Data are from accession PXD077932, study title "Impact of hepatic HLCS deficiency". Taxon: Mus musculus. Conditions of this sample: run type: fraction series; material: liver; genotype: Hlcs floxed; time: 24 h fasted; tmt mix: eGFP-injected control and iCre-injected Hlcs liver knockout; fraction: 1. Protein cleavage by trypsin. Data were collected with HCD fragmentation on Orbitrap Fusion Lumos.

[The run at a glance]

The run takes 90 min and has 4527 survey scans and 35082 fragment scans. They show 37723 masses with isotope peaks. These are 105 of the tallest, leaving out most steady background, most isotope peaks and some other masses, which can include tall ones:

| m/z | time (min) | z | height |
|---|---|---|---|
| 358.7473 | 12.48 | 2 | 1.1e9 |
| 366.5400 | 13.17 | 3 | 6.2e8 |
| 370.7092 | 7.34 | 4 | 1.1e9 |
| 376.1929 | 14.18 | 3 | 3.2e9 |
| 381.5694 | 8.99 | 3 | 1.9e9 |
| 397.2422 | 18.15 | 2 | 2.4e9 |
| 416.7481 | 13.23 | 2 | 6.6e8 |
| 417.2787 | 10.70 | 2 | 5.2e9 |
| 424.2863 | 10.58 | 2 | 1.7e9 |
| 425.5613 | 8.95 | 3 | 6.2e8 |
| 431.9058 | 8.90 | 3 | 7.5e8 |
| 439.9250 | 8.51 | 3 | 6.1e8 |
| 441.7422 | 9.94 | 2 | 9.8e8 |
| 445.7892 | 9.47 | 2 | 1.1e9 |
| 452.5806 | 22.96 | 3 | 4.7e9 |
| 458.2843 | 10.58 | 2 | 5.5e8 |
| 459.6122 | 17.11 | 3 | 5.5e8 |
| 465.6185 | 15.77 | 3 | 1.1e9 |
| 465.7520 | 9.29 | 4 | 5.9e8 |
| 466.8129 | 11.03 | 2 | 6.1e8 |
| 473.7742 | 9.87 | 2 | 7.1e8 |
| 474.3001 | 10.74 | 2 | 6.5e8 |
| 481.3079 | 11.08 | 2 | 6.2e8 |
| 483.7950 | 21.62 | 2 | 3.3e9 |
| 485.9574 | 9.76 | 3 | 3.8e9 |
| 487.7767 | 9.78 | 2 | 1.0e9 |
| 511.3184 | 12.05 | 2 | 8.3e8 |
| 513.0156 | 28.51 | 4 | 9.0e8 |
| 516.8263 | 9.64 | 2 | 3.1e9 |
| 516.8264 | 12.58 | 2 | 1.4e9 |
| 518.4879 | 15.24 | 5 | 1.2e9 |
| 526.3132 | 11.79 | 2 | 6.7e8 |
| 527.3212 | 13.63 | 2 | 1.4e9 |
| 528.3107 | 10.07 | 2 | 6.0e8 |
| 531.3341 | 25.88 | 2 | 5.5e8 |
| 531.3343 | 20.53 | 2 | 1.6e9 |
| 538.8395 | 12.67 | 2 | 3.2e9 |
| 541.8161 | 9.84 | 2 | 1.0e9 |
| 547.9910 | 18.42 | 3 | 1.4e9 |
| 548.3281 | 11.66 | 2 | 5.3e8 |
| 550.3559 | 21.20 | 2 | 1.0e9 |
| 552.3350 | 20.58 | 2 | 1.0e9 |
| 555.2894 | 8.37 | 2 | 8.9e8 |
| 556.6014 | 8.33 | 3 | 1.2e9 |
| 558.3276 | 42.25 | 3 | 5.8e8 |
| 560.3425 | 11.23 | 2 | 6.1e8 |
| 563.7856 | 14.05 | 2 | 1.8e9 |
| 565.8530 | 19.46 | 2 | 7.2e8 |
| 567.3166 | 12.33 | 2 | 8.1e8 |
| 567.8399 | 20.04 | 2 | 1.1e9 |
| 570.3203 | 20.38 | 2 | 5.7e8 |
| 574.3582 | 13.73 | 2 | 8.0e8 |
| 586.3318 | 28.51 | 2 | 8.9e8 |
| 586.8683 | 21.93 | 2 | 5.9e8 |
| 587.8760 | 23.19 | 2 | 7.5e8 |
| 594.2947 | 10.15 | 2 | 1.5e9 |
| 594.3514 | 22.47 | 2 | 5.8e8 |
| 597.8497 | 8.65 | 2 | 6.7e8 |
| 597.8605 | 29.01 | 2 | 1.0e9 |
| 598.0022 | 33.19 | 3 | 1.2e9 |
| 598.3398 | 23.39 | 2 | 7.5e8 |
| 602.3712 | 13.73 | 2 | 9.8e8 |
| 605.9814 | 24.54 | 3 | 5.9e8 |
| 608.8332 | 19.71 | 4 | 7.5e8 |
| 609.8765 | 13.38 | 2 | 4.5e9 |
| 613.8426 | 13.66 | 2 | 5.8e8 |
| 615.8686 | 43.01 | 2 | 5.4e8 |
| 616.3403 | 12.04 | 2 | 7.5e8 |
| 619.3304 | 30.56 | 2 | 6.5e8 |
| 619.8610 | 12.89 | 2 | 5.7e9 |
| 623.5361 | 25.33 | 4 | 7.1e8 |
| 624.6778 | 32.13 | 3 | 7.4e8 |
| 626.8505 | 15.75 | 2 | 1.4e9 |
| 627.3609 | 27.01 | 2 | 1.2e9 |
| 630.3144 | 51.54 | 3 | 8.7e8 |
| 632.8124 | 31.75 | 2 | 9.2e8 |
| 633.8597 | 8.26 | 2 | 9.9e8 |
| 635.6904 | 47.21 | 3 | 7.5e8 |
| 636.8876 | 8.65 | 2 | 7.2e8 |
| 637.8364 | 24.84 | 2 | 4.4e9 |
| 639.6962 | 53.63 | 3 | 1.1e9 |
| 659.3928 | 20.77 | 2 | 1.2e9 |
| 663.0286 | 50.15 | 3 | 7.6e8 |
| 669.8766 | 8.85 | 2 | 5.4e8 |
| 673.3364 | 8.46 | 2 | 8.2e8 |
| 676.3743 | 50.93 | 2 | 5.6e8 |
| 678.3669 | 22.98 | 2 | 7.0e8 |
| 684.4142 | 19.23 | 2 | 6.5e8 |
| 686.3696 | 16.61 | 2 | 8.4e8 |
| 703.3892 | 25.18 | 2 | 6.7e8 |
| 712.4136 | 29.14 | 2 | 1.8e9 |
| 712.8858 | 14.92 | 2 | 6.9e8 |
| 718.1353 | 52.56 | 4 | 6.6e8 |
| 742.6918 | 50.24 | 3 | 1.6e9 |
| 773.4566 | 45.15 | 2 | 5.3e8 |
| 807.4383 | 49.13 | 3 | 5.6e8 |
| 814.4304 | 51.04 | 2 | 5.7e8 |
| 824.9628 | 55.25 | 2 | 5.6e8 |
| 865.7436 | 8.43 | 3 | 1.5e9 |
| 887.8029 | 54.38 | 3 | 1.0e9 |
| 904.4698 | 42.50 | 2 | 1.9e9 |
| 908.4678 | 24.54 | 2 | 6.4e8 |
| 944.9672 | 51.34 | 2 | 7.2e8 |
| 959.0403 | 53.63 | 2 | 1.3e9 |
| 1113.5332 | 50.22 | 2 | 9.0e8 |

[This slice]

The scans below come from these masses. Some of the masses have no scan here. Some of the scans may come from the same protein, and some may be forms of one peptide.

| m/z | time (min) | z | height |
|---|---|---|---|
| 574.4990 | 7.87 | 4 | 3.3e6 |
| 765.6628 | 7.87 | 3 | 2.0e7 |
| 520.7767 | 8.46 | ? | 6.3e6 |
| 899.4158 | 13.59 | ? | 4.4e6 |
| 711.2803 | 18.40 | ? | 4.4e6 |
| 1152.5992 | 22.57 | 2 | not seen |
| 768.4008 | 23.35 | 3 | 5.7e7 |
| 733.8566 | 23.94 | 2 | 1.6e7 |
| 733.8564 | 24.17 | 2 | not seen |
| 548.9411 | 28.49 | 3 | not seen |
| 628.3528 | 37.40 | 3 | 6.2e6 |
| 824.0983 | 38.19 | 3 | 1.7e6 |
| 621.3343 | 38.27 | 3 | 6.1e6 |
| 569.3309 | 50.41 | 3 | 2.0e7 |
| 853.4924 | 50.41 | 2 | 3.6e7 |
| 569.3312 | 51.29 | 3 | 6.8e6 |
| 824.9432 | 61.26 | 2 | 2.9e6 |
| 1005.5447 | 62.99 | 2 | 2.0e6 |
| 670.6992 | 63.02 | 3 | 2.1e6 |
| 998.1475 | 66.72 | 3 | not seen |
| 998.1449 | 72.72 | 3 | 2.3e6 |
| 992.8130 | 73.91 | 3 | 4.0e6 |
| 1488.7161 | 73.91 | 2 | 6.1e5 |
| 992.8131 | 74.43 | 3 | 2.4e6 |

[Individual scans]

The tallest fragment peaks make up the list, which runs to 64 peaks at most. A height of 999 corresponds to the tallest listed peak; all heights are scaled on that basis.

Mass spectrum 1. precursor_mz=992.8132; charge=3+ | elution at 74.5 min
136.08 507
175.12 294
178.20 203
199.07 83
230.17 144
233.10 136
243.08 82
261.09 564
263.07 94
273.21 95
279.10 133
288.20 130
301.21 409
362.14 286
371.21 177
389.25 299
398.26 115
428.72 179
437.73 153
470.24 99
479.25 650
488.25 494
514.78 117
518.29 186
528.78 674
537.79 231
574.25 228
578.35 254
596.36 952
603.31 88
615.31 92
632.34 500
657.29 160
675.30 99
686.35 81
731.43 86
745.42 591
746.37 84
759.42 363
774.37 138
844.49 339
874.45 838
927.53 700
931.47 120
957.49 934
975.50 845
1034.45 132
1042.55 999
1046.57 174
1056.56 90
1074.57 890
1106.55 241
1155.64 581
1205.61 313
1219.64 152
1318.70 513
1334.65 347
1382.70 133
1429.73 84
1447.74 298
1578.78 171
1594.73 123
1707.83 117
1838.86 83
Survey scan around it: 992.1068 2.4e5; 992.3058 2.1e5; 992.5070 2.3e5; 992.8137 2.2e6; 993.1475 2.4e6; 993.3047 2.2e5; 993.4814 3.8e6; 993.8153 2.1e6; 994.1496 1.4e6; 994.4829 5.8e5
Potential peptides:
1) [TMT6plex]-APPTYDTVMEMEYLDM[Oxidation]VLNETLR, probability 99%
Protein: Cytochrome P450 3A11 (Cyp3a11, Q64459) (or a close relative)
What each peak is: [(136.08, "imm Y"), (175.12, "y1"), (230.17, "intact tag"), (233.10, "internal ME-CO"), (243.08, "internal ME-H2O"), (261.09, "internal ME"), (263.07, "internal DM[Oxidation]"), (273.21, "a1"), (279.10, "internal YD"), (288.20, "y2"), (301.21, "b1"), (362.14, "internal DM[Oxidation]V"), (389.25, "y3"), (398.26, "b2"), (518.29, "y4"), (574.25, "internal PPTYD"), (578.35, "b4-H2O"), (596.36, "b4"), (615.31, "y5-NH3"), (632.34, "y5"), (675.30, "internal PPTYDT"), (731.43, "a5"), (745.42, "y6"), (759.42, "b5"), (844.49, "y7"), (874.45, "b6"), (927.53, "y8-CH4SO"), (957.49, "b7-H2O"), (975.50, "b7"), (1042.55, "y9-CH4SO"), (1046.57, "a8"), (1056.56, "b8-H2O"), (1074.57, "b8"), (1106.55, "y9"), (1155.64, "y10-CH4SO"), (1205.61, "b9"), (1219.64, "y10"), (1318.70, "y11-CH4SO"), (1334.65, "b10"), (1382.70, "y11"), (1447.74, "y12-CH4SO"), (1578.78, "y13-CH4SO"), (1594.73, "b12"), (1707.83, "y14-CH4SO"), (1838.86, "y15-CH4SO")]

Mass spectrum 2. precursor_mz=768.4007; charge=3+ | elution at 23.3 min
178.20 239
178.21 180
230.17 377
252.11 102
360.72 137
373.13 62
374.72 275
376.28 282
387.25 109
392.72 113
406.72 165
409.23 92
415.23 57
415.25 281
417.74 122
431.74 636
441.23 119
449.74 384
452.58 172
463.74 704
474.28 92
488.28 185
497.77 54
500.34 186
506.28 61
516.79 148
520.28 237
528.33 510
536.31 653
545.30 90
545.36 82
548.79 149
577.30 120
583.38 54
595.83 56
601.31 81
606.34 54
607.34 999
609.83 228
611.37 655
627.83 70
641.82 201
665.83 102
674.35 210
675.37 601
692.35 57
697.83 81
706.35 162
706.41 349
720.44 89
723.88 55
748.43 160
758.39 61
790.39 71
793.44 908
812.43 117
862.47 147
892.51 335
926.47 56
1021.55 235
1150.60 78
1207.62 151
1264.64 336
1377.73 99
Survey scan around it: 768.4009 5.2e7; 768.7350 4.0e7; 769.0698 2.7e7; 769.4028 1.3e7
Potential peptides:
1) [TMT6plex]-ANLM[Oxidation]HNLGGEEVSVAC[Carbamidomethyl]K[TMT6plex], probability 99%
Protein: Alpha-2-HS-glycoprotein (Ahsg, P29699)
What each peak is: [(230.17, "intact tag"), (252.11, "internal HN"), (373.13, "internal GGEE"), (376.28, "y1"), (387.25, "a2"), (406.72, "b5^2"), (415.25, "b2"), (463.74, "b6^2"), (500.34, "a3"), (520.28, "b7^2"), (528.33, "b3"), (536.31, "y2"), (548.79, "b8^2"), (577.30, "b9^2"), (607.34, "y3"), (611.37, "b4-CH4SO"), (641.82, "b10^2"), (675.37, "b4"), (697.83, "b11-NH3^2"), (706.35, "b11^2"), (706.41, "y4"), (748.43, "b5-CH4SO"), (790.39, "b13-H2O^2"), (793.44, "y5"), (812.43, "b5"), (862.47, "b6-CH4SO"), (892.51, "y6"), (926.47, "b6"), (1021.55, "y7"), (1150.60, "y8"), (1207.62, "y9"), (1264.64, "y10"), (1377.73, "y11")]

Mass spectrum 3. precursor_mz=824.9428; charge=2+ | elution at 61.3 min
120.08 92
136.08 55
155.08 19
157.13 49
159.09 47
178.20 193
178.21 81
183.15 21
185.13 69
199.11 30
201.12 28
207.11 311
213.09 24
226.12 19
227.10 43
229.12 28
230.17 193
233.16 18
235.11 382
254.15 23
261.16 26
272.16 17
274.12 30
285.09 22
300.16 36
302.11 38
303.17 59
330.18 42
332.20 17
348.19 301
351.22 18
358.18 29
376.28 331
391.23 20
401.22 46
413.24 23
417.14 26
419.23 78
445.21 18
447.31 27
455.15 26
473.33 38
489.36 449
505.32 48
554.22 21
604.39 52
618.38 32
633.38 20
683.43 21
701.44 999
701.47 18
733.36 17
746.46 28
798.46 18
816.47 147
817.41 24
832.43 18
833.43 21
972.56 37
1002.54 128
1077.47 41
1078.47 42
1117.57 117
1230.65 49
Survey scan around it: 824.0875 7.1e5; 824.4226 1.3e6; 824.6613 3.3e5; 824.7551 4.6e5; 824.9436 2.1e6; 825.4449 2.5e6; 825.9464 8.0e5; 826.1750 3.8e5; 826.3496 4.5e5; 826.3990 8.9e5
Potential peptides:
1) SFLALDWDPDLK[TMT6plex], probability 99%
Protein: Ubiquitin carboxyl-terminal hydrolase 15 (Usp15, Q8R5H1)
What each peak is: [(120.08, "imm F"), (157.13, "internal LA-CO"), (159.09, "imm W"), (185.13, "internal LA"), (201.12, "internal LD-CO"), (207.11, "a2"), (213.09, "internal DP"), (229.12, "internal LD"), (230.17, "intact tag"), (233.16, "internal FL-CO"), (235.11, "b2"), (261.16, "internal FL"), (274.12, "internal DW-CO"), (300.16, "internal ALD"), (302.11, "internal DW"), (330.18, "b3-H2O"), (332.20, "internal FLA"), (348.19, "b3"), (376.28, "y1"), (391.23, "a4"), (401.22, "b4-H2O"), (413.24, "internal LALD"), (417.14, "internal DWD"), (419.23, "b4"), (489.36, "y2"), (604.39, "y3"), (683.43, "y4-H2O"), (701.44, "y4"), (798.46, "y5-H2O"), (816.47, "y5"), (1002.54, "y6"), (1117.57, "y7"), (1230.65, "y8")]

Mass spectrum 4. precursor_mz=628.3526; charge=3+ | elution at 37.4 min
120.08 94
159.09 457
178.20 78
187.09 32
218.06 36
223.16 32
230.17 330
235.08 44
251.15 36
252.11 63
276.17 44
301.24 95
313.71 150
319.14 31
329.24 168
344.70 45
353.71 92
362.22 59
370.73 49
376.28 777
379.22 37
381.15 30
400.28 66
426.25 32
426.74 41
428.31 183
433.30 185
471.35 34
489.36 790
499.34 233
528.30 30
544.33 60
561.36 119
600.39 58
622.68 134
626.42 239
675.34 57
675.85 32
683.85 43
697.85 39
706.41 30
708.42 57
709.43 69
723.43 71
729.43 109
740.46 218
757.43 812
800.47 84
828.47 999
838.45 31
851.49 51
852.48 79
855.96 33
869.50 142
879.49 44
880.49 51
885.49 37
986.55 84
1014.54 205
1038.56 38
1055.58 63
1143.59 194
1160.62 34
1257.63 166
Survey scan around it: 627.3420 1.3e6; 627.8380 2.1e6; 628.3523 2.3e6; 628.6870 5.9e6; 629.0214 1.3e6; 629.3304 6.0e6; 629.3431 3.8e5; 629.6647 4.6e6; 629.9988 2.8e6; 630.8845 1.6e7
Potential peptides:
1) [TMT6plex]-VVAEEAWENHLK[TMT6plex], probability 99%
Protein: Ubiquitin carboxyl-terminal hydrolase 15 (Usp15, Q8R5H1)
What each peak is: [(159.09, "imm W"), (223.16, "internal HL-CO"), (230.17, "intact tag"), (251.15, "internal HL"), (252.11, "internal NH"), (301.24, "a1"), (313.71, "y3^2"), (329.24, "b1"), (362.22, "y4-NH3^2"), (370.73, "y4^2"), (376.28, "y1"), (381.15, "internal ENH"), (426.25, "y5-H2O^2"), (426.74, "y5-NH3^2"), (428.31, "b2"), (471.35, "a3"), (489.36, "y2"), (499.34, "b3"), (528.30, "y6^2"), (622.68, "parent-NH3^3"), (626.42, "y3"), (683.85, "y9-H2O^2"), (697.85, "b10^2"), (723.43, "y4-NH3"), (729.43, "a5"), (740.46, "y4"), (757.43, "b5"), (800.47, "a6"), (828.47, "b6"), (851.49, "y5-H2O"), (852.48, "y5-NH3"), (869.50, "y5"), (986.55, "a7"), (1014.54, "b7"), (1038.56, "y6-NH3"), (1055.58, "y6"), (1143.59, "b8"), (1257.63, "b9")]

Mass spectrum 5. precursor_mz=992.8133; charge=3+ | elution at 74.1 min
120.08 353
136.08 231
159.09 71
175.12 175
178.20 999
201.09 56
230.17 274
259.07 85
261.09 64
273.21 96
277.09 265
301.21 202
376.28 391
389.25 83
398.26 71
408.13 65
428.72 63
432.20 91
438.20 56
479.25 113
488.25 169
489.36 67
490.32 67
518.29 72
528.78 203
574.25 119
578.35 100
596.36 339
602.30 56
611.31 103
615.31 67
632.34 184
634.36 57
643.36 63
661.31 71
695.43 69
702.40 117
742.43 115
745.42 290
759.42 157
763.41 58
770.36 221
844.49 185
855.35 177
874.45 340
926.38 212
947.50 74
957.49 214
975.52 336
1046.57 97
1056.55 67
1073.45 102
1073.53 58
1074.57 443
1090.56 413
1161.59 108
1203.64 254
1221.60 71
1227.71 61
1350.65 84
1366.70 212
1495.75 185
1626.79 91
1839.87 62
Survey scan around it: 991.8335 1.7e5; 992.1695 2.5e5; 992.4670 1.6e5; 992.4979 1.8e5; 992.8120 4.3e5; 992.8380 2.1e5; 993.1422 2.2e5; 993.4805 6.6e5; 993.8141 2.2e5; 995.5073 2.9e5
Same precursor as scan 1 and at about the same time. A modification may sit on another residue here, which would move the fragments between the two sites. Recurring here: scan 1's b6, b8, y1, y3, y4, y5, y6 and y7.
Potential peptides:
1) [TMT6plex]-APPTYDTVM[Oxidation]EMEYLDMVLNETLR, probability 99%
Protein: Cytochrome P450 3A11 (Cyp3a11, Q64459) (or a close relative)
What each peak is: [(136.08, "imm Y"), (175.12, "y1"), (230.17, "intact tag"), (259.07, "internal M[Oxidation]E-H2O"), (261.09, "internal EM"), (273.21, "a1"), (277.09, "internal M[Oxidation]E"), (301.21, "b1"), (389.25, "y3"), (398.26, "b2"), (408.13, "internal M[Oxidation]EM"), (518.29, "y4"), (574.25, "internal PPTYD"), (578.35, "b4-H2O"), (596.36, "b4"), (615.31, "y5-NH3"), (632.34, "y5"), (745.42, "y6"), (759.42, "b5"), (844.49, "y7"), (874.45, "b6"), (957.49, "b7-H2O"), (1046.57, "a8"), (1056.55, "b8-H2O"), (1073.53, "y9-NH3"), (1074.57, "b8"), (1090.56, "y9"), (1203.64, "y10"), (1221.60, "b9"), (1350.65, "b10"), (1366.70, "y11"), (1495.75, "y12"), (1626.79, "y13")]

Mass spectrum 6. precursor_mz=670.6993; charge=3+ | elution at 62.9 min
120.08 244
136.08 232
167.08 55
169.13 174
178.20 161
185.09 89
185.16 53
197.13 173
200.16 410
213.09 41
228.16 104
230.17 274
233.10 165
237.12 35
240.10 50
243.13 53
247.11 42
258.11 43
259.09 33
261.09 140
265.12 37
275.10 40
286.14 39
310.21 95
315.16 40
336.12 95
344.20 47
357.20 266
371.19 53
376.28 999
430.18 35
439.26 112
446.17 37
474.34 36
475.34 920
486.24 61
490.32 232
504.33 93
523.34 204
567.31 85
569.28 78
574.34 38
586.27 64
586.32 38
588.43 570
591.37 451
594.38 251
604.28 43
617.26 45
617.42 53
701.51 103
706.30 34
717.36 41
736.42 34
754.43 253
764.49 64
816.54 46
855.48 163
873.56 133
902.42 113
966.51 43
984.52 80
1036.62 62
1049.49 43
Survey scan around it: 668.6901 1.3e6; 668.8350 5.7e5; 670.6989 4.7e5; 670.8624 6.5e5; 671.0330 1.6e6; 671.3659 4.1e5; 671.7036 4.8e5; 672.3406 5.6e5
Potential peptides:
1) EMFPVIEQYGDILVK[TMT6plex], probability 99%
Protein: Cytochrome P450 3A11 (Cyp3a11, Q64459) (or a close relative)
What each peak is: [(120.08, "imm F"), (136.08, "imm Y"), (169.13, "internal PV-CO"), (197.13, "internal PV"), (230.17, "intact tag"), (233.10, "a2"), (240.10, "internal EQ-H2O"), (243.13, "internal IE"), (258.11, "internal EQ"), (261.09, "b2"), (286.14, "internal GDI"), (310.21, "internal PVI"), (336.12, "internal YGD"), (344.20, "internal FPV"), (371.19, "internal IEQ"), (376.28, "y1"), (439.26, "internal PVIE"), (475.34, "y2"), (567.31, "internal PVIEQ"), (586.27, "b5-H2O"), (588.43, "y3"), (604.28, "b5"), (701.51, "y4"), (717.36, "b6"), (816.54, "y5"), (873.56, "y6"), (1036.62, "y7")]

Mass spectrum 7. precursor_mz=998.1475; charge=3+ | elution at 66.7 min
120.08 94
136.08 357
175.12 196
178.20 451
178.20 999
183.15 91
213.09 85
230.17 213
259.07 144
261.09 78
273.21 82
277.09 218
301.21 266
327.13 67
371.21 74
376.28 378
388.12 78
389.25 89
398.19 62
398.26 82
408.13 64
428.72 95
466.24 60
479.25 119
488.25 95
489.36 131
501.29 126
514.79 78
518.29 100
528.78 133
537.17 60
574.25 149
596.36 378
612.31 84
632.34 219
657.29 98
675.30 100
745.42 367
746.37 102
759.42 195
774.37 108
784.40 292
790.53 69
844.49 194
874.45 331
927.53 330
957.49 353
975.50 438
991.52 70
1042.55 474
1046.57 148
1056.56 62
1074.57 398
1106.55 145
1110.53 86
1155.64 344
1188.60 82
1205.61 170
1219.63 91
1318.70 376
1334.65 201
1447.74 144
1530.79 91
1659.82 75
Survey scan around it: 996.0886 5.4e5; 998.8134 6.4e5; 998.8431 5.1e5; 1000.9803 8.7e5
Against scan 5, this peptide measures about 16.00 Da heavier. Recurring here: that scan's b6, b8, y1, y3, y4, y5, y6 and y7. Shifted by that mass: that scan's y9 to 1106.55, y10 to 1219.63.
Potential peptides:
1) [TMT6plex]-APPTYDTVMEM[Oxidation]EYLDM[Oxidation]VLNETLR, probability 99%
Protein: Cytochrome P450 3A11 (Cyp3a11, Q64459) (or a close relative)
What each peak is: [(136.08, "imm Y"), (175.12, "y1"), (230.17, "intact tag"), (259.07, "internal EM[Oxidation]-H2O"), (261.09, "internal ME"), (273.21, "a1"), (277.09, "internal EM[Oxidation]"), (301.21, "b1"), (389.25, "y3"), (398.26, "b2"), (408.13, "internal MEM[Oxidation]"), (518.29, "y4"), (537.17, "internal MEM[Oxidation]E"), (574.25, "internal PPTYD"), (596.36, "b4"), (632.34, "y5"), (675.30, "internal PPTYDT"), (745.42, "y6"), (759.42, "b5"), (844.49, "y7"), (874.45, "b6"), (927.53, "y8-CH4SO"), (957.49, "b7-H2O"), (975.50, "b7"), (991.52, "y8"), (1042.55, "y9-CH4SO"), (1046.57, "a8"), (1056.56, "b8-H2O"), (1074.57, "b8"), (1106.55, "y9"), (1155.64, "y10-CH4SO"), (1205.61, "b9"), (1219.63, "y10"), (1318.70, "y11-CH4SO"), (1334.65, "b10"), (1447.74, "y12-CH4SO")]

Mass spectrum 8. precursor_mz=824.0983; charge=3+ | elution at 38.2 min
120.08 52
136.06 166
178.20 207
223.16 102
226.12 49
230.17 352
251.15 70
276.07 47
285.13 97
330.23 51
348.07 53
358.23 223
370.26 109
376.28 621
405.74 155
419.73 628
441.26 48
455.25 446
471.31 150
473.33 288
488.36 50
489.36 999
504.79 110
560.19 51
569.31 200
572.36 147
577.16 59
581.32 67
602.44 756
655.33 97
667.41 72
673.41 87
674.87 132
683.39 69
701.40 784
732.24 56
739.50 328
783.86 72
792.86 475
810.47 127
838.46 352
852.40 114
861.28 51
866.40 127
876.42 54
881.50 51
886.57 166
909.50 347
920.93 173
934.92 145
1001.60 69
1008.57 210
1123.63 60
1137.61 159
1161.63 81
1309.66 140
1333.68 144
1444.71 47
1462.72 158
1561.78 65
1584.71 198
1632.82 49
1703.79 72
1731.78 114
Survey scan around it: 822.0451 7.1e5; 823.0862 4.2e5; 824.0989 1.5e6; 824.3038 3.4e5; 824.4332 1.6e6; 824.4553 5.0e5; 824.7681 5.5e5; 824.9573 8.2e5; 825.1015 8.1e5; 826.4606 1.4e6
Potential peptides:
1) [TMT6plex]-QLTEHAVEGDC[Carbamidomethyl]DFHILK[TMT6plex], probability 99%
Protein: Alpha-2-HS-glycoprotein (Ahsg, P29699)
What each peak is: [(120.08, "imm F"), (223.16, "internal HI-CO"), (230.17, "intact tag"), (251.15, "internal HI"), (276.07, "internal DC[Carbamidomethyl]"), (285.13, "internal FH"), (330.23, "a1"), (358.23, "b1"), (370.26, "y4^2"), (376.28, "y1"), (419.73, "b5^2"), (455.25, "b6^2"), (471.31, "b2"), (489.36, "y2"), (504.79, "b7^2"), (560.19, "internal C[Carbamidomethyl]DFH"), (569.31, "b8^2"), (572.36, "b3"), (581.32, "y7^2"), (602.44, "y3"), (655.33, "b10^2"), (673.41, "a4"), (683.39, "b4-H2O"), (701.40, "b4"), (739.50, "y4"), (783.86, "b12-H2O^2"), (792.86, "b12^2"), (810.47, "a5"), (838.46, "b5"), (866.40, "b13^2"), (881.50, "a6"), (886.57, "y5"), (909.50, "b6"), (934.92, "b14^2"), (1001.60, "y6"), (1008.57, "b7"), (1137.61, "b8"), (1161.63, "y7"), (1309.66, "b10"), (1333.68, "y9"), (1444.71, "y10-H2O"), (1462.72, "y10"), (1561.78, "y11"), (1584.71, "b12"), (1632.82, "y12"), (1703.79, "a13"), (1731.78, "b13")]

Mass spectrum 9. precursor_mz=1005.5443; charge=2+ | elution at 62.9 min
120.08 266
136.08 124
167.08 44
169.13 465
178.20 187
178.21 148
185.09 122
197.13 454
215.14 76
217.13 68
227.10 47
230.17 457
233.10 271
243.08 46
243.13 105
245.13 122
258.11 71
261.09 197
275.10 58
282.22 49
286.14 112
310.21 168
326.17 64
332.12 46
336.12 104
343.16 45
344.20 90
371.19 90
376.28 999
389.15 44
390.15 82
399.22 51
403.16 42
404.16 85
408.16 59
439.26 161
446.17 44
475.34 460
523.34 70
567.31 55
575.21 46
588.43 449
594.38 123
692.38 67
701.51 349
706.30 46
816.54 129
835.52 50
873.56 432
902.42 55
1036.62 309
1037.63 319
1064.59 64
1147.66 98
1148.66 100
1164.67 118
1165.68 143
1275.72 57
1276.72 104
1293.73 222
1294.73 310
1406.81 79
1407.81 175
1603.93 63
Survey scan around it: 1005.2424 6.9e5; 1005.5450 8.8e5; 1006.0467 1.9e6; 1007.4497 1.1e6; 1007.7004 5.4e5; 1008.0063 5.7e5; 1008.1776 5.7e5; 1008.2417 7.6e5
The same neutral mass as scan 6, at another charge and at about the same time. Recurring here: that scan's b2, y1, y2, y3, y4, y5, y6 and y7.
Potential peptides:
1) EMFPVIEQYGDILVK[TMT6plex], probability 99%
Protein: Cytochrome P450 3A11 (Cyp3a11, Q64459) (or a close relative)
What each peak is: [(120.08, "imm F"), (136.08, "imm Y"), (169.13, "internal PV-CO"), (197.13, "internal PV"), (215.14, "internal IE-CO"), (217.13, "internal FP-CO"), (230.17, "intact tag"), (233.10, "a2"), (243.08, "b2-H2O"), (243.13, "internal IE"), (245.13, "internal FP"), (258.11, "internal EQ"), (261.09, "b2"), (286.14, "internal GDI"), (310.21, "internal PVI"), (336.12, "internal YGD"), (344.20, "internal FPV"), (371.19, "internal IEQ"), (376.28, "y1"), (390.15, "b3-H2O"), (399.22, "internal GDIL"), (408.16, "b3"), (439.26, "internal PVIE"), (475.34, "y2"), (567.31, "internal PVIEQ"), (588.43, "y3"), (701.51, "y4"), (816.54, "y5"), (873.56, "y6"), (1036.62, "y7"), (1037.63, "y7+i"), (1147.66, "y8-NH3"), (1148.66, "y8-NH3+i"), (1164.67, "y8"), (1165.68, "y8+i"), (1275.72, "y9-H2O"), (1293.73, "y9"), (1294.73, "y9+i"), (1406.81, "y10")]

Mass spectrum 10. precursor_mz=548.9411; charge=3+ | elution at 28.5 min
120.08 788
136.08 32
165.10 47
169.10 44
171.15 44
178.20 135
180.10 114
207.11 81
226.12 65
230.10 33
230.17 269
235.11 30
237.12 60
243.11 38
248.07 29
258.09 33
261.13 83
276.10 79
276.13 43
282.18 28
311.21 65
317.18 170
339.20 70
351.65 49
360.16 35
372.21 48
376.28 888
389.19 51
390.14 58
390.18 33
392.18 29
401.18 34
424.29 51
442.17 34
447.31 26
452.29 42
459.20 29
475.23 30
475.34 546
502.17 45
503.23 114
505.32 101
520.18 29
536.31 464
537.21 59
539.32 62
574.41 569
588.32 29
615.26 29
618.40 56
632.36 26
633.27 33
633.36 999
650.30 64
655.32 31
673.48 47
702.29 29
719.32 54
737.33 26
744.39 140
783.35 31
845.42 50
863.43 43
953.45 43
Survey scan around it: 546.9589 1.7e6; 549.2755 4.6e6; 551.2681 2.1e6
Potential peptides:
1) IM[Oxidation]QNFSFQPC[Carbamidomethyl]K[TMT6plex], probability 99%
Protein: Cytochrome P450 3A11 (Cyp3a11, Q64459)
What each peak is: [(120.08, "imm F"), (207.11, "internal FS-CO"), (226.12, "internal QP"), (230.10, "internal PC[Carbamidomethyl]-CO"), (230.17, "intact tag"), (235.11, "internal FS"), (243.11, "internal QN"), (258.09, "internal PC[Carbamidomethyl]"), (261.13, "b2"), (276.10, "internal M[Oxidation]Q"), (276.13, "internal FQ"), (317.18, "y3^2"), (376.28, "y1"), (389.19, "b3"), (390.14, "internal M[Oxidation]QN"), (390.18, "internal QNF"), (475.23, "a4"), (503.23, "b4"), (536.31, "y2"), (537.21, "internal M[Oxidation]QNF"), (633.27, "b5-NH3"), (633.36, "y3"), (650.30, "b5"), (719.32, "b6-H2O"), (737.33, "b6"), (744.39, "y4-NH3")]

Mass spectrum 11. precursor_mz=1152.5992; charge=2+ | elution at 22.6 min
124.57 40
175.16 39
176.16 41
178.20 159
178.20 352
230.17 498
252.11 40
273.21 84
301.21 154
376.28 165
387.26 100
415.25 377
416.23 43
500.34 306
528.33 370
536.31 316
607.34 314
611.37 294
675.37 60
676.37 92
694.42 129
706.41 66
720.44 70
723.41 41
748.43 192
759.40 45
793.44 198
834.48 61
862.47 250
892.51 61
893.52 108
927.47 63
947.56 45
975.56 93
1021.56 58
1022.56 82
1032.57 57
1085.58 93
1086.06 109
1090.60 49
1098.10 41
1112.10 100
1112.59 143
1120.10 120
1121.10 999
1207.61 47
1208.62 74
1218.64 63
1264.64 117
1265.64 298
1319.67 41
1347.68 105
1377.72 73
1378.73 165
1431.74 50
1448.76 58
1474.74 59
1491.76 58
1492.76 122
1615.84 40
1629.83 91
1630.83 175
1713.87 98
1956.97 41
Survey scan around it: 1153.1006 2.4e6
Potential peptides:
1) [TMT6plex]-ANLM[Oxidation]HNLGGEEVSVAC[Carbamidomethyl]K[TMT6plex] as its M+1 isotope, probability 98%
Protein: Alpha-2-HS-glycoprotein (Ahsg, P29699)
What each peak is: [(230.17, "intact tag"), (273.21, "a1"), (301.21, "b1"), (376.28, "y1"), (387.26, "a2"), (415.25, "b2"), (500.34, "a3"), (528.33, "b3"), (536.31, "y2"), (607.34, "y3"), (611.37, "b4-CH4SO"), (675.37, "b4"), (676.37, "b4+i"), (706.41, "y4"), (748.43, "b5-CH4SO"), (793.44, "y5"), (862.47, "b6-CH4SO"), (892.51, "y6"), (893.52, "y6+i"), (975.56, "b7-CH4SO"), (1021.56, "y7"), (1022.56, "y7+i"), (1032.57, "b8-CH4SO"), (1120.10, "parent-CH4SO^2"), (1207.61, "y9"), (1208.62, "y9+i"), (1218.64, "b10-CH4SO"), (1264.64, "y10"), (1265.64, "y10+i"), (1347.68, "b11-CH4SO"), (1377.72, "y11"), (1378.73, "y11+i"), (1474.74, "y12-NH3"), (1491.76, "y12"), (1492.76, "y12+i")]

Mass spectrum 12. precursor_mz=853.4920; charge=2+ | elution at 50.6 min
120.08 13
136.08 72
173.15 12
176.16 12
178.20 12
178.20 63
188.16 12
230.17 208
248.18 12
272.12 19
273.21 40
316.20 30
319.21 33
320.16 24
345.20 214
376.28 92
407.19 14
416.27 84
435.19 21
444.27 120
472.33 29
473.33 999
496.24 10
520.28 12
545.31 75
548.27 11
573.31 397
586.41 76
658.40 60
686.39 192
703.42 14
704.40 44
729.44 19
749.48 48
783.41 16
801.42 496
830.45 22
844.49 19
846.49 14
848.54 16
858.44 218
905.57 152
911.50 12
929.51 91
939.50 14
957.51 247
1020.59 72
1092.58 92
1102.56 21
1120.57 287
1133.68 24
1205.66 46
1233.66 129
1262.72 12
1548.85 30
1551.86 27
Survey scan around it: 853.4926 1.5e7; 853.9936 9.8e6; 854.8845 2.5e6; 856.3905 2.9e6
Potential peptides:
1) [TMT6plex]-DVELN[Deamidated]GVYIPK[TMT6plex], probability 99%
Protein: Cytochrome P450 3A11 (Cyp3a11, Q64459) (or a close relative)
What each peak is: [(136.08, "imm Y"), (230.17, "intact tag"), (272.12, "internal N[Deamidated]GV"), (320.16, "internal GVY"), (345.20, "b1"), (376.28, "y1"), (416.27, "a2"), (435.19, "internal N[Deamidated]GVY"), (444.27, "b2"), (473.33, "y2"), (545.31, "a3"), (573.31, "b3"), (586.41, "y3"), (658.40, "a4"), (686.39, "b4"), (749.48, "y4"), (783.41, "b5-H2O"), (801.42, "b5"), (830.45, "a6"), (844.49, "parent-H2O^2"), (848.54, "y5"), (858.44, "b6"), (905.57, "y6"), (929.51, "a7"), (939.50, "b7-H2O"), (957.51, "b7"), (1020.59, "y7"), (1092.58, "a8"), (1102.56, "b8-H2O"), (1120.57, "b8"), (1133.68, "y8"), (1205.66, "a9"), (1233.66, "b9"), (1262.72, "y9")]

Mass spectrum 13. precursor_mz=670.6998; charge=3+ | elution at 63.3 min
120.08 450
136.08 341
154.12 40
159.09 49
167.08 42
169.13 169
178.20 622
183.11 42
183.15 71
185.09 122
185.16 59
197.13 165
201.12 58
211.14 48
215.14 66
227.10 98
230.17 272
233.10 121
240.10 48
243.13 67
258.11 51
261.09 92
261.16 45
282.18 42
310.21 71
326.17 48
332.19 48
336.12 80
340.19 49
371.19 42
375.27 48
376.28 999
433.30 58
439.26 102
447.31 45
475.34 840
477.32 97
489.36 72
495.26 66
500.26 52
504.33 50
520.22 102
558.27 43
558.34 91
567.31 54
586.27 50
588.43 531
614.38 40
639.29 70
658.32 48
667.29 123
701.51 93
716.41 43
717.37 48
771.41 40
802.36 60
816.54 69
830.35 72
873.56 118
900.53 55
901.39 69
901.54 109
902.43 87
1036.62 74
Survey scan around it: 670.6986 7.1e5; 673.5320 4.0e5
Same precursor as scan 6 and at about the same time. Shared peaks include that scan's b6, y1, y2, y3, y4, y5, y6 and y7.
Potential peptides:
1) EMFPVIEQYGDILVK[TMT6plex], probability 99%
Protein: Cytochrome P450 3A11 (Cyp3a11, Q64459) (or a close relative)
What each peak is: [(120.08, "imm F"), (136.08, "imm Y"), (169.13, "internal PV-CO"), (197.13, "internal PV"), (215.14, "internal IE-CO"), (230.17, "intact tag"), (233.10, "a2"), (240.10, "internal EQ-H2O"), (243.13, "internal IE"), (258.11, "internal EQ"), (261.09, "b2"), (310.21, "internal PVI"), (336.12, "internal YGD"), (371.19, "internal IEQ"), (376.28, "y1"), (439.26, "internal PVIE"), (475.34, "y2"), (567.31, "internal PVIEQ"), (586.27, "b5-H2O"), (588.43, "y3"), (701.51, "y4"), (717.37, "b6"), (816.54, "y5"), (873.56, "y6"), (1036.62, "y7")]

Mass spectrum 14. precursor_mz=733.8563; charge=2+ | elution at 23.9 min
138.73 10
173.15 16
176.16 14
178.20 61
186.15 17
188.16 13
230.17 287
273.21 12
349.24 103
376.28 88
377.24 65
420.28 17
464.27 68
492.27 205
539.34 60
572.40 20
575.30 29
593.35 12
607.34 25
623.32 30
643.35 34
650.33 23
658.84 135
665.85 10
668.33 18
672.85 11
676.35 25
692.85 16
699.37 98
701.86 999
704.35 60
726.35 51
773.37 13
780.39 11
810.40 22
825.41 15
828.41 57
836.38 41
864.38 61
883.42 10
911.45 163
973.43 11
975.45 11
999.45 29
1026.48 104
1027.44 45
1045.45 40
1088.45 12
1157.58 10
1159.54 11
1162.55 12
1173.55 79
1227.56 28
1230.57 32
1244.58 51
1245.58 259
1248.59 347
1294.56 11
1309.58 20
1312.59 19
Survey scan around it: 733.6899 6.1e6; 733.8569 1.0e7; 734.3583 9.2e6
Potential peptides:
1) [TMT6plex]-FDM[Oxidation]EC[Carbamidomethyl]YK[TMT6plex], probability 99%
Protein: Cytochrome P450 3A11 (Cyp3a11, Q64459)
What each peak is: [(230.17, "intact tag"), (349.24, "a1"), (376.28, "y1"), (377.24, "b1"), (464.27, "a2"), (492.27, "b2"), (539.34, "y2"), (575.30, "b3-CH4SO"), (699.37, "y3"), (701.86, "parent-CH4SO^2"), (704.35, "b4-CH4SO"), (810.40, "y4-H2O"), (828.41, "y4"), (864.38, "b5-CH4SO"), (911.45, "y5-CH4SO"), (975.45, "y5"), (1026.48, "y6-CH4SO"), (1027.44, "b6-CH4SO")]

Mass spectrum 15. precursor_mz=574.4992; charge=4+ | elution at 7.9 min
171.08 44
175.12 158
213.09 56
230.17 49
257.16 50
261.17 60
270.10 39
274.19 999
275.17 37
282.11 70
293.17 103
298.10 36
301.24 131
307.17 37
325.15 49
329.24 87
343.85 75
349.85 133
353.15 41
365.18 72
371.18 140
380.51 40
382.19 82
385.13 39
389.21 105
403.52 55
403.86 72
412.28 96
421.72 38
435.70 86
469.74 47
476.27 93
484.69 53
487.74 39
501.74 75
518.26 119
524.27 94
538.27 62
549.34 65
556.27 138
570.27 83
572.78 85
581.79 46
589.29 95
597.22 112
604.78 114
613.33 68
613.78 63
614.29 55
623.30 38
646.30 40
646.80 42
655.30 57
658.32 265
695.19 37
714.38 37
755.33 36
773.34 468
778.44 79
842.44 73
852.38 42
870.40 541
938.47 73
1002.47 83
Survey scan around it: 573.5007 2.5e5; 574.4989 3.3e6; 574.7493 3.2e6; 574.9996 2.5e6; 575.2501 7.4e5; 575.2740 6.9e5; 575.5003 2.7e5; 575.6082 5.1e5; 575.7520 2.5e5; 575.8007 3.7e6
Potential peptides:
1) [TMT6plex]-VM[Oxidation]HTQC[Carbamidomethyl]HSTPDS[Phospho]AEDVR, probability 99%
Protein: Alpha-2-HS-glycoprotein (Ahsg, P29699)
What each peak is: [(175.12, "y1"), (213.09, "internal PD"), (230.17, "intact tag"), (257.16, "y2-NH3"), (270.10, "internal C[Carbamidomethyl]H-CO"), (274.19, "y2"), (298.10, "internal C[Carbamidomethyl]H"), (301.24, "a1"), (307.17, "b3^2"), (329.24, "b1"), (380.51, "b7^3"), (389.21, "y3"), (412.28, "b2-CH4SO"), (421.72, "b5^2"), (435.70, "y8-H3PO4^2"), (476.27, "b2"), (484.69, "y8^2"), (501.74, "b6^2"), (518.26, "y4"), (549.34, "b3-CH4SO"), (570.27, "b7^2"), (589.29, "y5"), (604.78, "b8-H2O^2"), (613.33, "b3"), (613.78, "b8^2"), (655.30, "b9-H2O^2"), (658.32, "y6-H3PO4"), (695.19, "internal PDS[Phospho]AED"), (714.38, "b4"), (773.34, "y7-H3PO4"), (778.44, "b5-CH4SO"), (842.44, "b5"), (870.40, "y8-H3PO4"), (938.47, "b6-CH4SO"), (1002.47, "b6")]

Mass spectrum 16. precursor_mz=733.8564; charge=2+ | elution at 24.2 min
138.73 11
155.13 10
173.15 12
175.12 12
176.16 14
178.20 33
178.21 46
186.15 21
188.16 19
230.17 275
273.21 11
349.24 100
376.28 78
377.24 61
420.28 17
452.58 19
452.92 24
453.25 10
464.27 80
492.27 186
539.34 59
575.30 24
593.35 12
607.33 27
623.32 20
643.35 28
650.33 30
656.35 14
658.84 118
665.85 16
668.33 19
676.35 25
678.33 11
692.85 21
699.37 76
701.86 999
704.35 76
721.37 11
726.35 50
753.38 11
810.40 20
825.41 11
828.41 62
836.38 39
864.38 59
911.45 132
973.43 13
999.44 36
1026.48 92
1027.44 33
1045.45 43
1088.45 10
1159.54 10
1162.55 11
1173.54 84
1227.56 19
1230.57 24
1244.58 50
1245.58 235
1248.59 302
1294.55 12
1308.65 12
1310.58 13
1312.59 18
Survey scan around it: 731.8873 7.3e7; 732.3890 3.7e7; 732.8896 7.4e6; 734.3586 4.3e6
The same precursor as scan 14 and at about the same time. Recurring here: that scan's b1, b2, y1, y2, y3 and y4.
Potential peptides:
1) [TMT6plex]-FDM[Oxidation]EC[Carbamidomethyl]YK[TMT6plex], probability 99%
Protein: Cytochrome P450 3A11 (Cyp3a11, Q64459)
What each peak is: [(230.17, "intact tag"), (349.24, "a1"), (376.28, "y1"), (377.24, "b1"), (464.27, "a2"), (492.27, "b2"), (539.34, "y2"), (575.30, "b3-CH4SO"), (699.37, "y3"), (701.86, "parent-CH4SO^2"), (704.35, "b4-CH4SO"), (810.40, "y4-H2O"), (828.41, "y4"), (864.38, "b5-CH4SO"), (911.45, "y5-CH4SO"), (1026.48, "y6-CH4SO"), (1027.44, "b6-CH4SO")]

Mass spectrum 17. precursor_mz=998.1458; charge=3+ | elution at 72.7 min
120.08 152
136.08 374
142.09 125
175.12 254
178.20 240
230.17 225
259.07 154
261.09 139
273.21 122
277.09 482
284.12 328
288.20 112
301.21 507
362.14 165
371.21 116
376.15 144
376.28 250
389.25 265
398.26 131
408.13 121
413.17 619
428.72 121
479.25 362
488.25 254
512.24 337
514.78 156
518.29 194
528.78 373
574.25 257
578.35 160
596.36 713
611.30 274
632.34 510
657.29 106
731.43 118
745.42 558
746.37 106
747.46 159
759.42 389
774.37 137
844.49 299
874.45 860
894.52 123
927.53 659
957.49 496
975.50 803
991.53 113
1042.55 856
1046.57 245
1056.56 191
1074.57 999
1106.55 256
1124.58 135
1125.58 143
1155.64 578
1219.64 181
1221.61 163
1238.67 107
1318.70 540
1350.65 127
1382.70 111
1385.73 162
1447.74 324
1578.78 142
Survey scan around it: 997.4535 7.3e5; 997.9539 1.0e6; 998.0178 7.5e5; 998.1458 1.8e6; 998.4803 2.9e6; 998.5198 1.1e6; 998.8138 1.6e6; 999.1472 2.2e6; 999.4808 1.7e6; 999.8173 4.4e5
The same precursor as scan 7, but 6 min later. A modification may sit on another residue here, which would move the fragments between the two sites. The peaks in common include scan 7's y3, y4, y5, y6, y7, y8, y9 and y10.
Potential peptides:
1) [TMT6plex]-APPTYDTVM[Oxidation]EMEYLDM[Oxidation]VLNETLR, probability 99%
Protein: Cytochrome P450 3A11 (Cyp3a11, Q64459) (or a close relative)
What each peak is: [(136.08, "imm Y"), (175.12, "y1"), (230.17, "intact tag"), (259.07, "internal M[Oxidation]E-H2O"), (261.09, "internal EM"), (273.21, "a1"), (277.09, "internal M[Oxidation]E"), (288.20, "y2"), (301.21, "b1"), (362.14, "internal DM[Oxidation]V"), (376.15, "internal VM[Oxidation]E"), (389.25, "y3"), (398.26, "b2"), (408.13, "internal M[Oxidation]EM"), (518.29, "y4"), (574.25, "internal PPTYD"), (578.35, "b4-H2O"), (596.36, "b4"), (632.34, "y5"), (731.43, "a5"), (745.42, "y6"), (759.42, "b5"), (844.49, "y7"), (874.45, "b6"), (927.53, "y8-CH4SO"), (957.49, "b7-H2O"), (975.50, "b7"), (991.53, "y8"), (1042.55, "y9-CH4SO"), (1046.57, "a8"), (1056.56, "b8-H2O"), (1074.57, "b8"), (1106.55, "y9"), (1155.64, "y10-CH4SO"), (1219.64, "y10"), (1221.61, "b9"), (1318.70, "y11-CH4SO"), (1350.65, "b10"), (1382.70, "y11"), (1447.74, "y12-CH4SO"), (1578.78, "y13-CH4SO")]

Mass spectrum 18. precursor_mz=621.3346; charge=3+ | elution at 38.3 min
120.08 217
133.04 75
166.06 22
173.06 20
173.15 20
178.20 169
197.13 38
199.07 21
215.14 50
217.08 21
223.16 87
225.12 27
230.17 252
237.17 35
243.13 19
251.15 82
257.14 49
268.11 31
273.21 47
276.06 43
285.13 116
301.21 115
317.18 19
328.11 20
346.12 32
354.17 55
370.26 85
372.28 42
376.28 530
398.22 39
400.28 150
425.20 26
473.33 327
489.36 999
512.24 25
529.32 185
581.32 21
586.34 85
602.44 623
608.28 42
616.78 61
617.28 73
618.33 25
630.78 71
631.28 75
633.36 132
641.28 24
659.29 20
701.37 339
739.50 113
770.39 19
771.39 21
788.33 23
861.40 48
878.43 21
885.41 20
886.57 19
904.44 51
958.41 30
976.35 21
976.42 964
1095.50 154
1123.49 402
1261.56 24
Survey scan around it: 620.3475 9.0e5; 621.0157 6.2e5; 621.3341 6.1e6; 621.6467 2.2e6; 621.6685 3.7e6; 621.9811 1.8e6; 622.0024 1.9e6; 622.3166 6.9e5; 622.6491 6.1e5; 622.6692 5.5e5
Compared with scan 8, the neutral mass is about 608.29 Da lighter. Recurring here: scan 8's y1, y2, y3, y4, y4^2, y5 and y7^2. Moved by the same mass: scan 8's b6 to 301.21 (b1 here), b7 to 400.28 (b2 here), b8 to 529.32 (b3 here), b10 to 701.37 (b5 here), b12 to 976.42 (b7 here).
Potential peptides:
1) [TMT6plex]-AVEGDC[Carbamidomethyl]DFHILK[TMT6plex], probability 99%
Protein: Alpha-2-HS-glycoprotein (Ahsg, P29699)
What each peak is: [(120.08, "imm F"), (133.04, "imm C(cam)"), (173.06, "internal GD"), (223.16, "internal HI-CO"), (230.17, "intact tag"), (251.15, "internal HI"), (257.14, "internal FH-CO"), (273.21, "a1"), (276.06, "internal DC[Carbamidomethyl]"), (285.13, "internal FH"), (301.21, "b1"), (370.26, "y4^2"), (372.28, "a2"), (376.28, "y1"), (398.22, "internal FHI"), (400.28, "b2"), (489.36, "y2"), (529.32, "b3"), (581.32, "y7^2"), (586.34, "b4"), (602.44, "y3"), (630.78, "b9^2"), (631.28, "b9^2+i"), (701.37, "b5"), (739.50, "y4"), (861.40, "b6"), (886.57, "y5"), (958.41, "b7-H2O"), (976.42, "b7"), (1095.50, "a8"), (1123.49, "b8")]

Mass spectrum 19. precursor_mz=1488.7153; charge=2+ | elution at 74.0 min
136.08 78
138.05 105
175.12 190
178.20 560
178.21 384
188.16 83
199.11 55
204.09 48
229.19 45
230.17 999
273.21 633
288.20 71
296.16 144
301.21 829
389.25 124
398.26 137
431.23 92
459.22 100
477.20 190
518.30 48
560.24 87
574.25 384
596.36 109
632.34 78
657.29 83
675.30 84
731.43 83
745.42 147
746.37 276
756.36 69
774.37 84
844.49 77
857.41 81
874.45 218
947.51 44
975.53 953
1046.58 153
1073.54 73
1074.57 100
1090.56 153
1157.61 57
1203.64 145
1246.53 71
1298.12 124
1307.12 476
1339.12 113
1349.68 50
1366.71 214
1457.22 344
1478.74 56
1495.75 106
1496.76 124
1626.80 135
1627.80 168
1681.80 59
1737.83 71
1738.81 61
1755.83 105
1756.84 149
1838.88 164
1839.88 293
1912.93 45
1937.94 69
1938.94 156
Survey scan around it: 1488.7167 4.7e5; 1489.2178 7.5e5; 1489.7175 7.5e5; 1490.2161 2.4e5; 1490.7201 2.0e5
Same neutral mass as scan 1, at another charge. A modification may sit on another residue here, which would move the fragments between the two sites. Recurring here: scan 1's b8, y1, y2, y3, y4, y5, y6 and y7.
Potential peptides:
1) [TMT6plex]-APPTYDTVM[Oxidation]EMEYLDMVLNETLR, probability 99%
Protein: Cytochrome P450 3A11 (Cyp3a11, Q64459) (or a close relative)
What each peak is: [(136.08, "imm Y"), (175.12, "y1"), (199.11, "internal PT"), (230.17, "intact tag"), (273.21, "a1"), (288.20, "y2"), (296.16, "internal PPT"), (301.21, "b1"), (389.25, "y3"), (398.26, "b2"), (459.22, "internal PPTY"), (477.20, "internal PTYD"), (518.30, "y4"), (574.25, "internal PPTYD"), (596.36, "b4"), (632.34, "y5"), (675.30, "internal PPTYDT"), (745.42, "y6"), (844.49, "y7"), (874.45, "b6"), (975.53, "y8"), (1046.58, "a8"), (1073.54, "y9-NH3"), (1074.57, "b8"), (1090.56, "y9"), (1157.61, "b9-CH4SO"), (1203.64, "y10"), (1349.68, "y11-NH3"), (1366.71, "y11"), (1495.75, "y12"), (1496.76, "y12+i"), (1626.80, "y13"), (1627.80, "y13+i"), (1737.83, "y14-H2O"), (1738.81, "y14-NH3"), (1755.83, "y14"), (1756.84, "y14+i"), (1838.88, "y15-CH4SO"), (1839.88, "y15-CH4SO+i"), (1937.94, "y16-CH4SO"), (1938.94, "y16-CH4SO+i")]

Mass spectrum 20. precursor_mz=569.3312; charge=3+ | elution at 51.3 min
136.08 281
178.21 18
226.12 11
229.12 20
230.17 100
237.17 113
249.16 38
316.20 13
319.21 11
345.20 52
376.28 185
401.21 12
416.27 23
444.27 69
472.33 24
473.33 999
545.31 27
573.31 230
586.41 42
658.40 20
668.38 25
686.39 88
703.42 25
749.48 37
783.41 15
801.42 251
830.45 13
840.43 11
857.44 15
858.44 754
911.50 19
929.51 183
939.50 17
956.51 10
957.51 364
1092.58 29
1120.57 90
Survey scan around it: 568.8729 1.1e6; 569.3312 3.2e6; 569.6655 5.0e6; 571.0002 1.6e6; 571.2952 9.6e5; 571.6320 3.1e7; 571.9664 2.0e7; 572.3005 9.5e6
Same neutral mass as scan 12, at another charge. The peaks in common include that scan's b5, b6, b7, b8, y1, y2, y3 and y4.
Potential peptides:
1) [TMT6plex]-DVELN[Deamidated]GVYIPK[TMT6plex], probability 99%
Protein: Cytochrome P450 3A11 (Cyp3a11, Q64459) (or a close relative)
What each peak is: [(136.08, "imm Y"), (229.12, "internal VE"), (230.17, "intact tag"), (237.17, "y2^2"), (345.20, "b1"), (376.28, "y1"), (416.27, "a2"), (444.27, "b2"), (473.33, "y2"), (545.31, "a3"), (573.31, "b3"), (586.41, "y3"), (658.40, "a4"), (668.38, "b4-H2O"), (686.39, "b4"), (749.48, "y4"), (783.41, "b5-H2O"), (801.42, "b5"), (830.45, "a6"), (840.43, "b6-H2O"), (858.44, "b6"), (929.51, "a7"), (939.50, "b7-H2O"), (957.51, "b7"), (1092.58, "a8"), (1120.57, "b8")]

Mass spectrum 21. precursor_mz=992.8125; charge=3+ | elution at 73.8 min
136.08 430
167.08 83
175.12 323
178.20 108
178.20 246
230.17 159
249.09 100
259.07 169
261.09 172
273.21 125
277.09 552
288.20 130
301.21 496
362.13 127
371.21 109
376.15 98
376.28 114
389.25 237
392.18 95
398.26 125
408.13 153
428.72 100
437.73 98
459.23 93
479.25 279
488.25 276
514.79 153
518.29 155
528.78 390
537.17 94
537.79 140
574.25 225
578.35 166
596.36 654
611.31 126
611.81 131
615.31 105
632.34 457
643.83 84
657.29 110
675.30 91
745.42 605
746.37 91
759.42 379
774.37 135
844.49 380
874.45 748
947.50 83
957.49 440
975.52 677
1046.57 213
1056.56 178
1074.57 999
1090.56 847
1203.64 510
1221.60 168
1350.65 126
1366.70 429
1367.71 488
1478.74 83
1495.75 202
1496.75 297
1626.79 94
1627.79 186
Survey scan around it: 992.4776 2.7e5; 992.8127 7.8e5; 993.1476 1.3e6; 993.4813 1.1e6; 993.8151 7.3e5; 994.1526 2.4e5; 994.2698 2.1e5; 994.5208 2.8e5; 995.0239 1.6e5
Same neutral mass as scan 19, in a different charge state and at about the same time. The peaks in common include that scan's y5, y6, y7, y9, y10, y11, y12 and y13.
Potential peptides:
1) [TMT6plex]-APPTYDTVM[Oxidation]EMEYLDMVLNETLR, probability 99%
Protein: Cytochrome P450 3A11 (Cyp3a11, Q64459) (or a close relative)
What each peak is: [(136.08, "imm Y"), (175.12, "y1"), (230.17, "intact tag"), (249.09, "internal M[Oxidation]E-CO"), (259.07, "internal M[Oxidation]E-H2O"), (261.09, "internal EM"), (273.21, "a1"), (277.09, "internal M[Oxidation]E"), (288.20, "y2"), (301.21, "b1"), (376.15, "internal VM[Oxidation]E"), (389.25, "y3"), (392.18, "internal YLD"), (398.26, "b2"), (408.13, "internal M[Oxidation]EM"), (459.23, "internal PPTY"), (518.29, "y4"), (537.17, "internal M[Oxidation]EME"), (574.25, "internal PPTYD"), (578.35, "b4-H2O"), (596.36, "b4"), (615.31, "y5-NH3"), (632.34, "y5"), (675.30, "internal PPTYDT"), (745.42, "y6"), (759.42, "b5"), (844.49, "y7"), (874.45, "b6"), (957.49, "b7-H2O"), (1046.57, "a8"), (1056.56, "b8-H2O"), (1074.57, "b8"), (1090.56, "y9"), (1203.64, "y10"), (1221.60, "b9"), (1350.65, "b10"), (1366.70, "y11"), (1367.71, "y11+i"), (1495.75, "y12"), (1496.75, "y12+i"), (1626.79, "y13")]

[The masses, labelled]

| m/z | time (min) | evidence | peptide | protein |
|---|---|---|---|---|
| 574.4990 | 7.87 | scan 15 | [TMT6plex]-VM[Oxidation]HTQC[Carbamidomethyl]HSTPDS[Phospho]AEDVR | Ahsg |
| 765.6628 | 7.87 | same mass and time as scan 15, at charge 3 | [TMT6plex]-VM[Oxidation]HTQC[Carbamidomethyl]HSTPDS[Phospho]AEDVR | Ahsg |
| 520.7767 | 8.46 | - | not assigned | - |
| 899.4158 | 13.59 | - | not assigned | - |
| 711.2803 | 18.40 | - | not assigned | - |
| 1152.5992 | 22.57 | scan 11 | [TMT6plex]-ANLM[Oxidation]HNLGGEEVSVAC[Carbamidomethyl]K[TMT6plex] as its M+1 isotope | Ahsg |
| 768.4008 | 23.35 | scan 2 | [TMT6plex]-ANLM[Oxidation]HNLGGEEVSVAC[Carbamidomethyl]K[TMT6plex] | Ahsg |
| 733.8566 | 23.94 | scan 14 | [TMT6plex]-FDM[Oxidation]EC[Carbamidomethyl]YK[TMT6plex] | Cyp3a11 |
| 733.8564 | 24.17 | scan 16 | [TMT6plex]-FDM[Oxidation]EC[Carbamidomethyl]YK[TMT6plex] | Cyp3a11 |
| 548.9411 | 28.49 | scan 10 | IM[Oxidation]QNFSFQPC[Carbamidomethyl]K[TMT6plex] | Cyp3a11 |
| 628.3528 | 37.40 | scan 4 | [TMT6plex]-VVAEEAWENHLK[TMT6plex] | Usp15 |
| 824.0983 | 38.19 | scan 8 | [TMT6plex]-QLTEHAVEGDC[Carbamidomethyl]DFHILK[TMT6plex] | Ahsg |
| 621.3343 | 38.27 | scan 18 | [TMT6plex]-AVEGDC[Carbamidomethyl]DFHILK[TMT6plex] | Ahsg |
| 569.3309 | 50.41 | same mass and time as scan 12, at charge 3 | [TMT6plex]-DVELN[Deamidated]GVYIPK[TMT6plex] | Cyp3a11 (or a close relative) |
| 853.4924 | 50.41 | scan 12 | [TMT6plex]-DVELN[Deamidated]GVYIPK[TMT6plex] | Cyp3a11 (or a close relative) |
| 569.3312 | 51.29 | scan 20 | [TMT6plex]-DVELN[Deamidated]GVYIPK[TMT6plex] | Cyp3a11 (or a close relative) |
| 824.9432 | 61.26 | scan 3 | SFLALDWDPDLK[TMT6plex] | Usp15 |
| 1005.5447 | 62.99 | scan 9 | EMFPVIEQYGDILVK[TMT6plex] | Cyp3a11 (or a close relative) |
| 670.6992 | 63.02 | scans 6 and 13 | EMFPVIEQYGDILVK[TMT6plex] | Cyp3a11 (or a close relative) |
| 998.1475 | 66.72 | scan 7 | [TMT6plex]-APPTYDTVMEM[Oxidation]EYLDM[Oxidation]VLNETLR | Cyp3a11 (or a close relative) |
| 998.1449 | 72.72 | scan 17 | [TMT6plex]-APPTYDTVM[Oxidation]EMEYLDM[Oxidation]VLNETLR | Cyp3a11 (or a close relative) |
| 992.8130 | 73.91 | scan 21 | [TMT6plex]-APPTYDTVM[Oxidation]EMEYLDMVLNETLR | Cyp3a11 (or a close relative) |
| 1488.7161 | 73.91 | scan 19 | [TMT6plex]-APPTYDTVM[Oxidation]EMEYLDMVLNETLR | Cyp3a11 (or a close relative) |
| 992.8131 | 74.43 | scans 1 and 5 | [TMT6plex]-APPTYDTVM[Oxidation]EMEYLDMVLNETLR | Cyp3a11 (or a close relative) |

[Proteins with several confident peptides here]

- Scans 1, 5, 6, 7, 9, 10, 12, 13, 14, 16, 17, 19, 20 and 21: 5 peptides of Cytochrome P450 3A11 (Cyp3a11, Q64459). These scans cover residues 60-66, 144-158, 344-366, 381-391 and 460-470 of its 504 residues. 3 of the peptides could also come from a close relative.
- Scans 2, 8, 11, 15 and 18: 4 peptides of Alpha-2-HS-glycoprotein (Ahsg, P29699). These scans cover residues 104-120, 127-143 and 232-248 of its 345 residues.
- Scans 3 and 4: 2 peptides of Ubiquitin carboxyl-terminal hydrolase 15 (Usp15, Q8R5H1). These scans cover residues 417-428 and 747-758 of its 981 residues.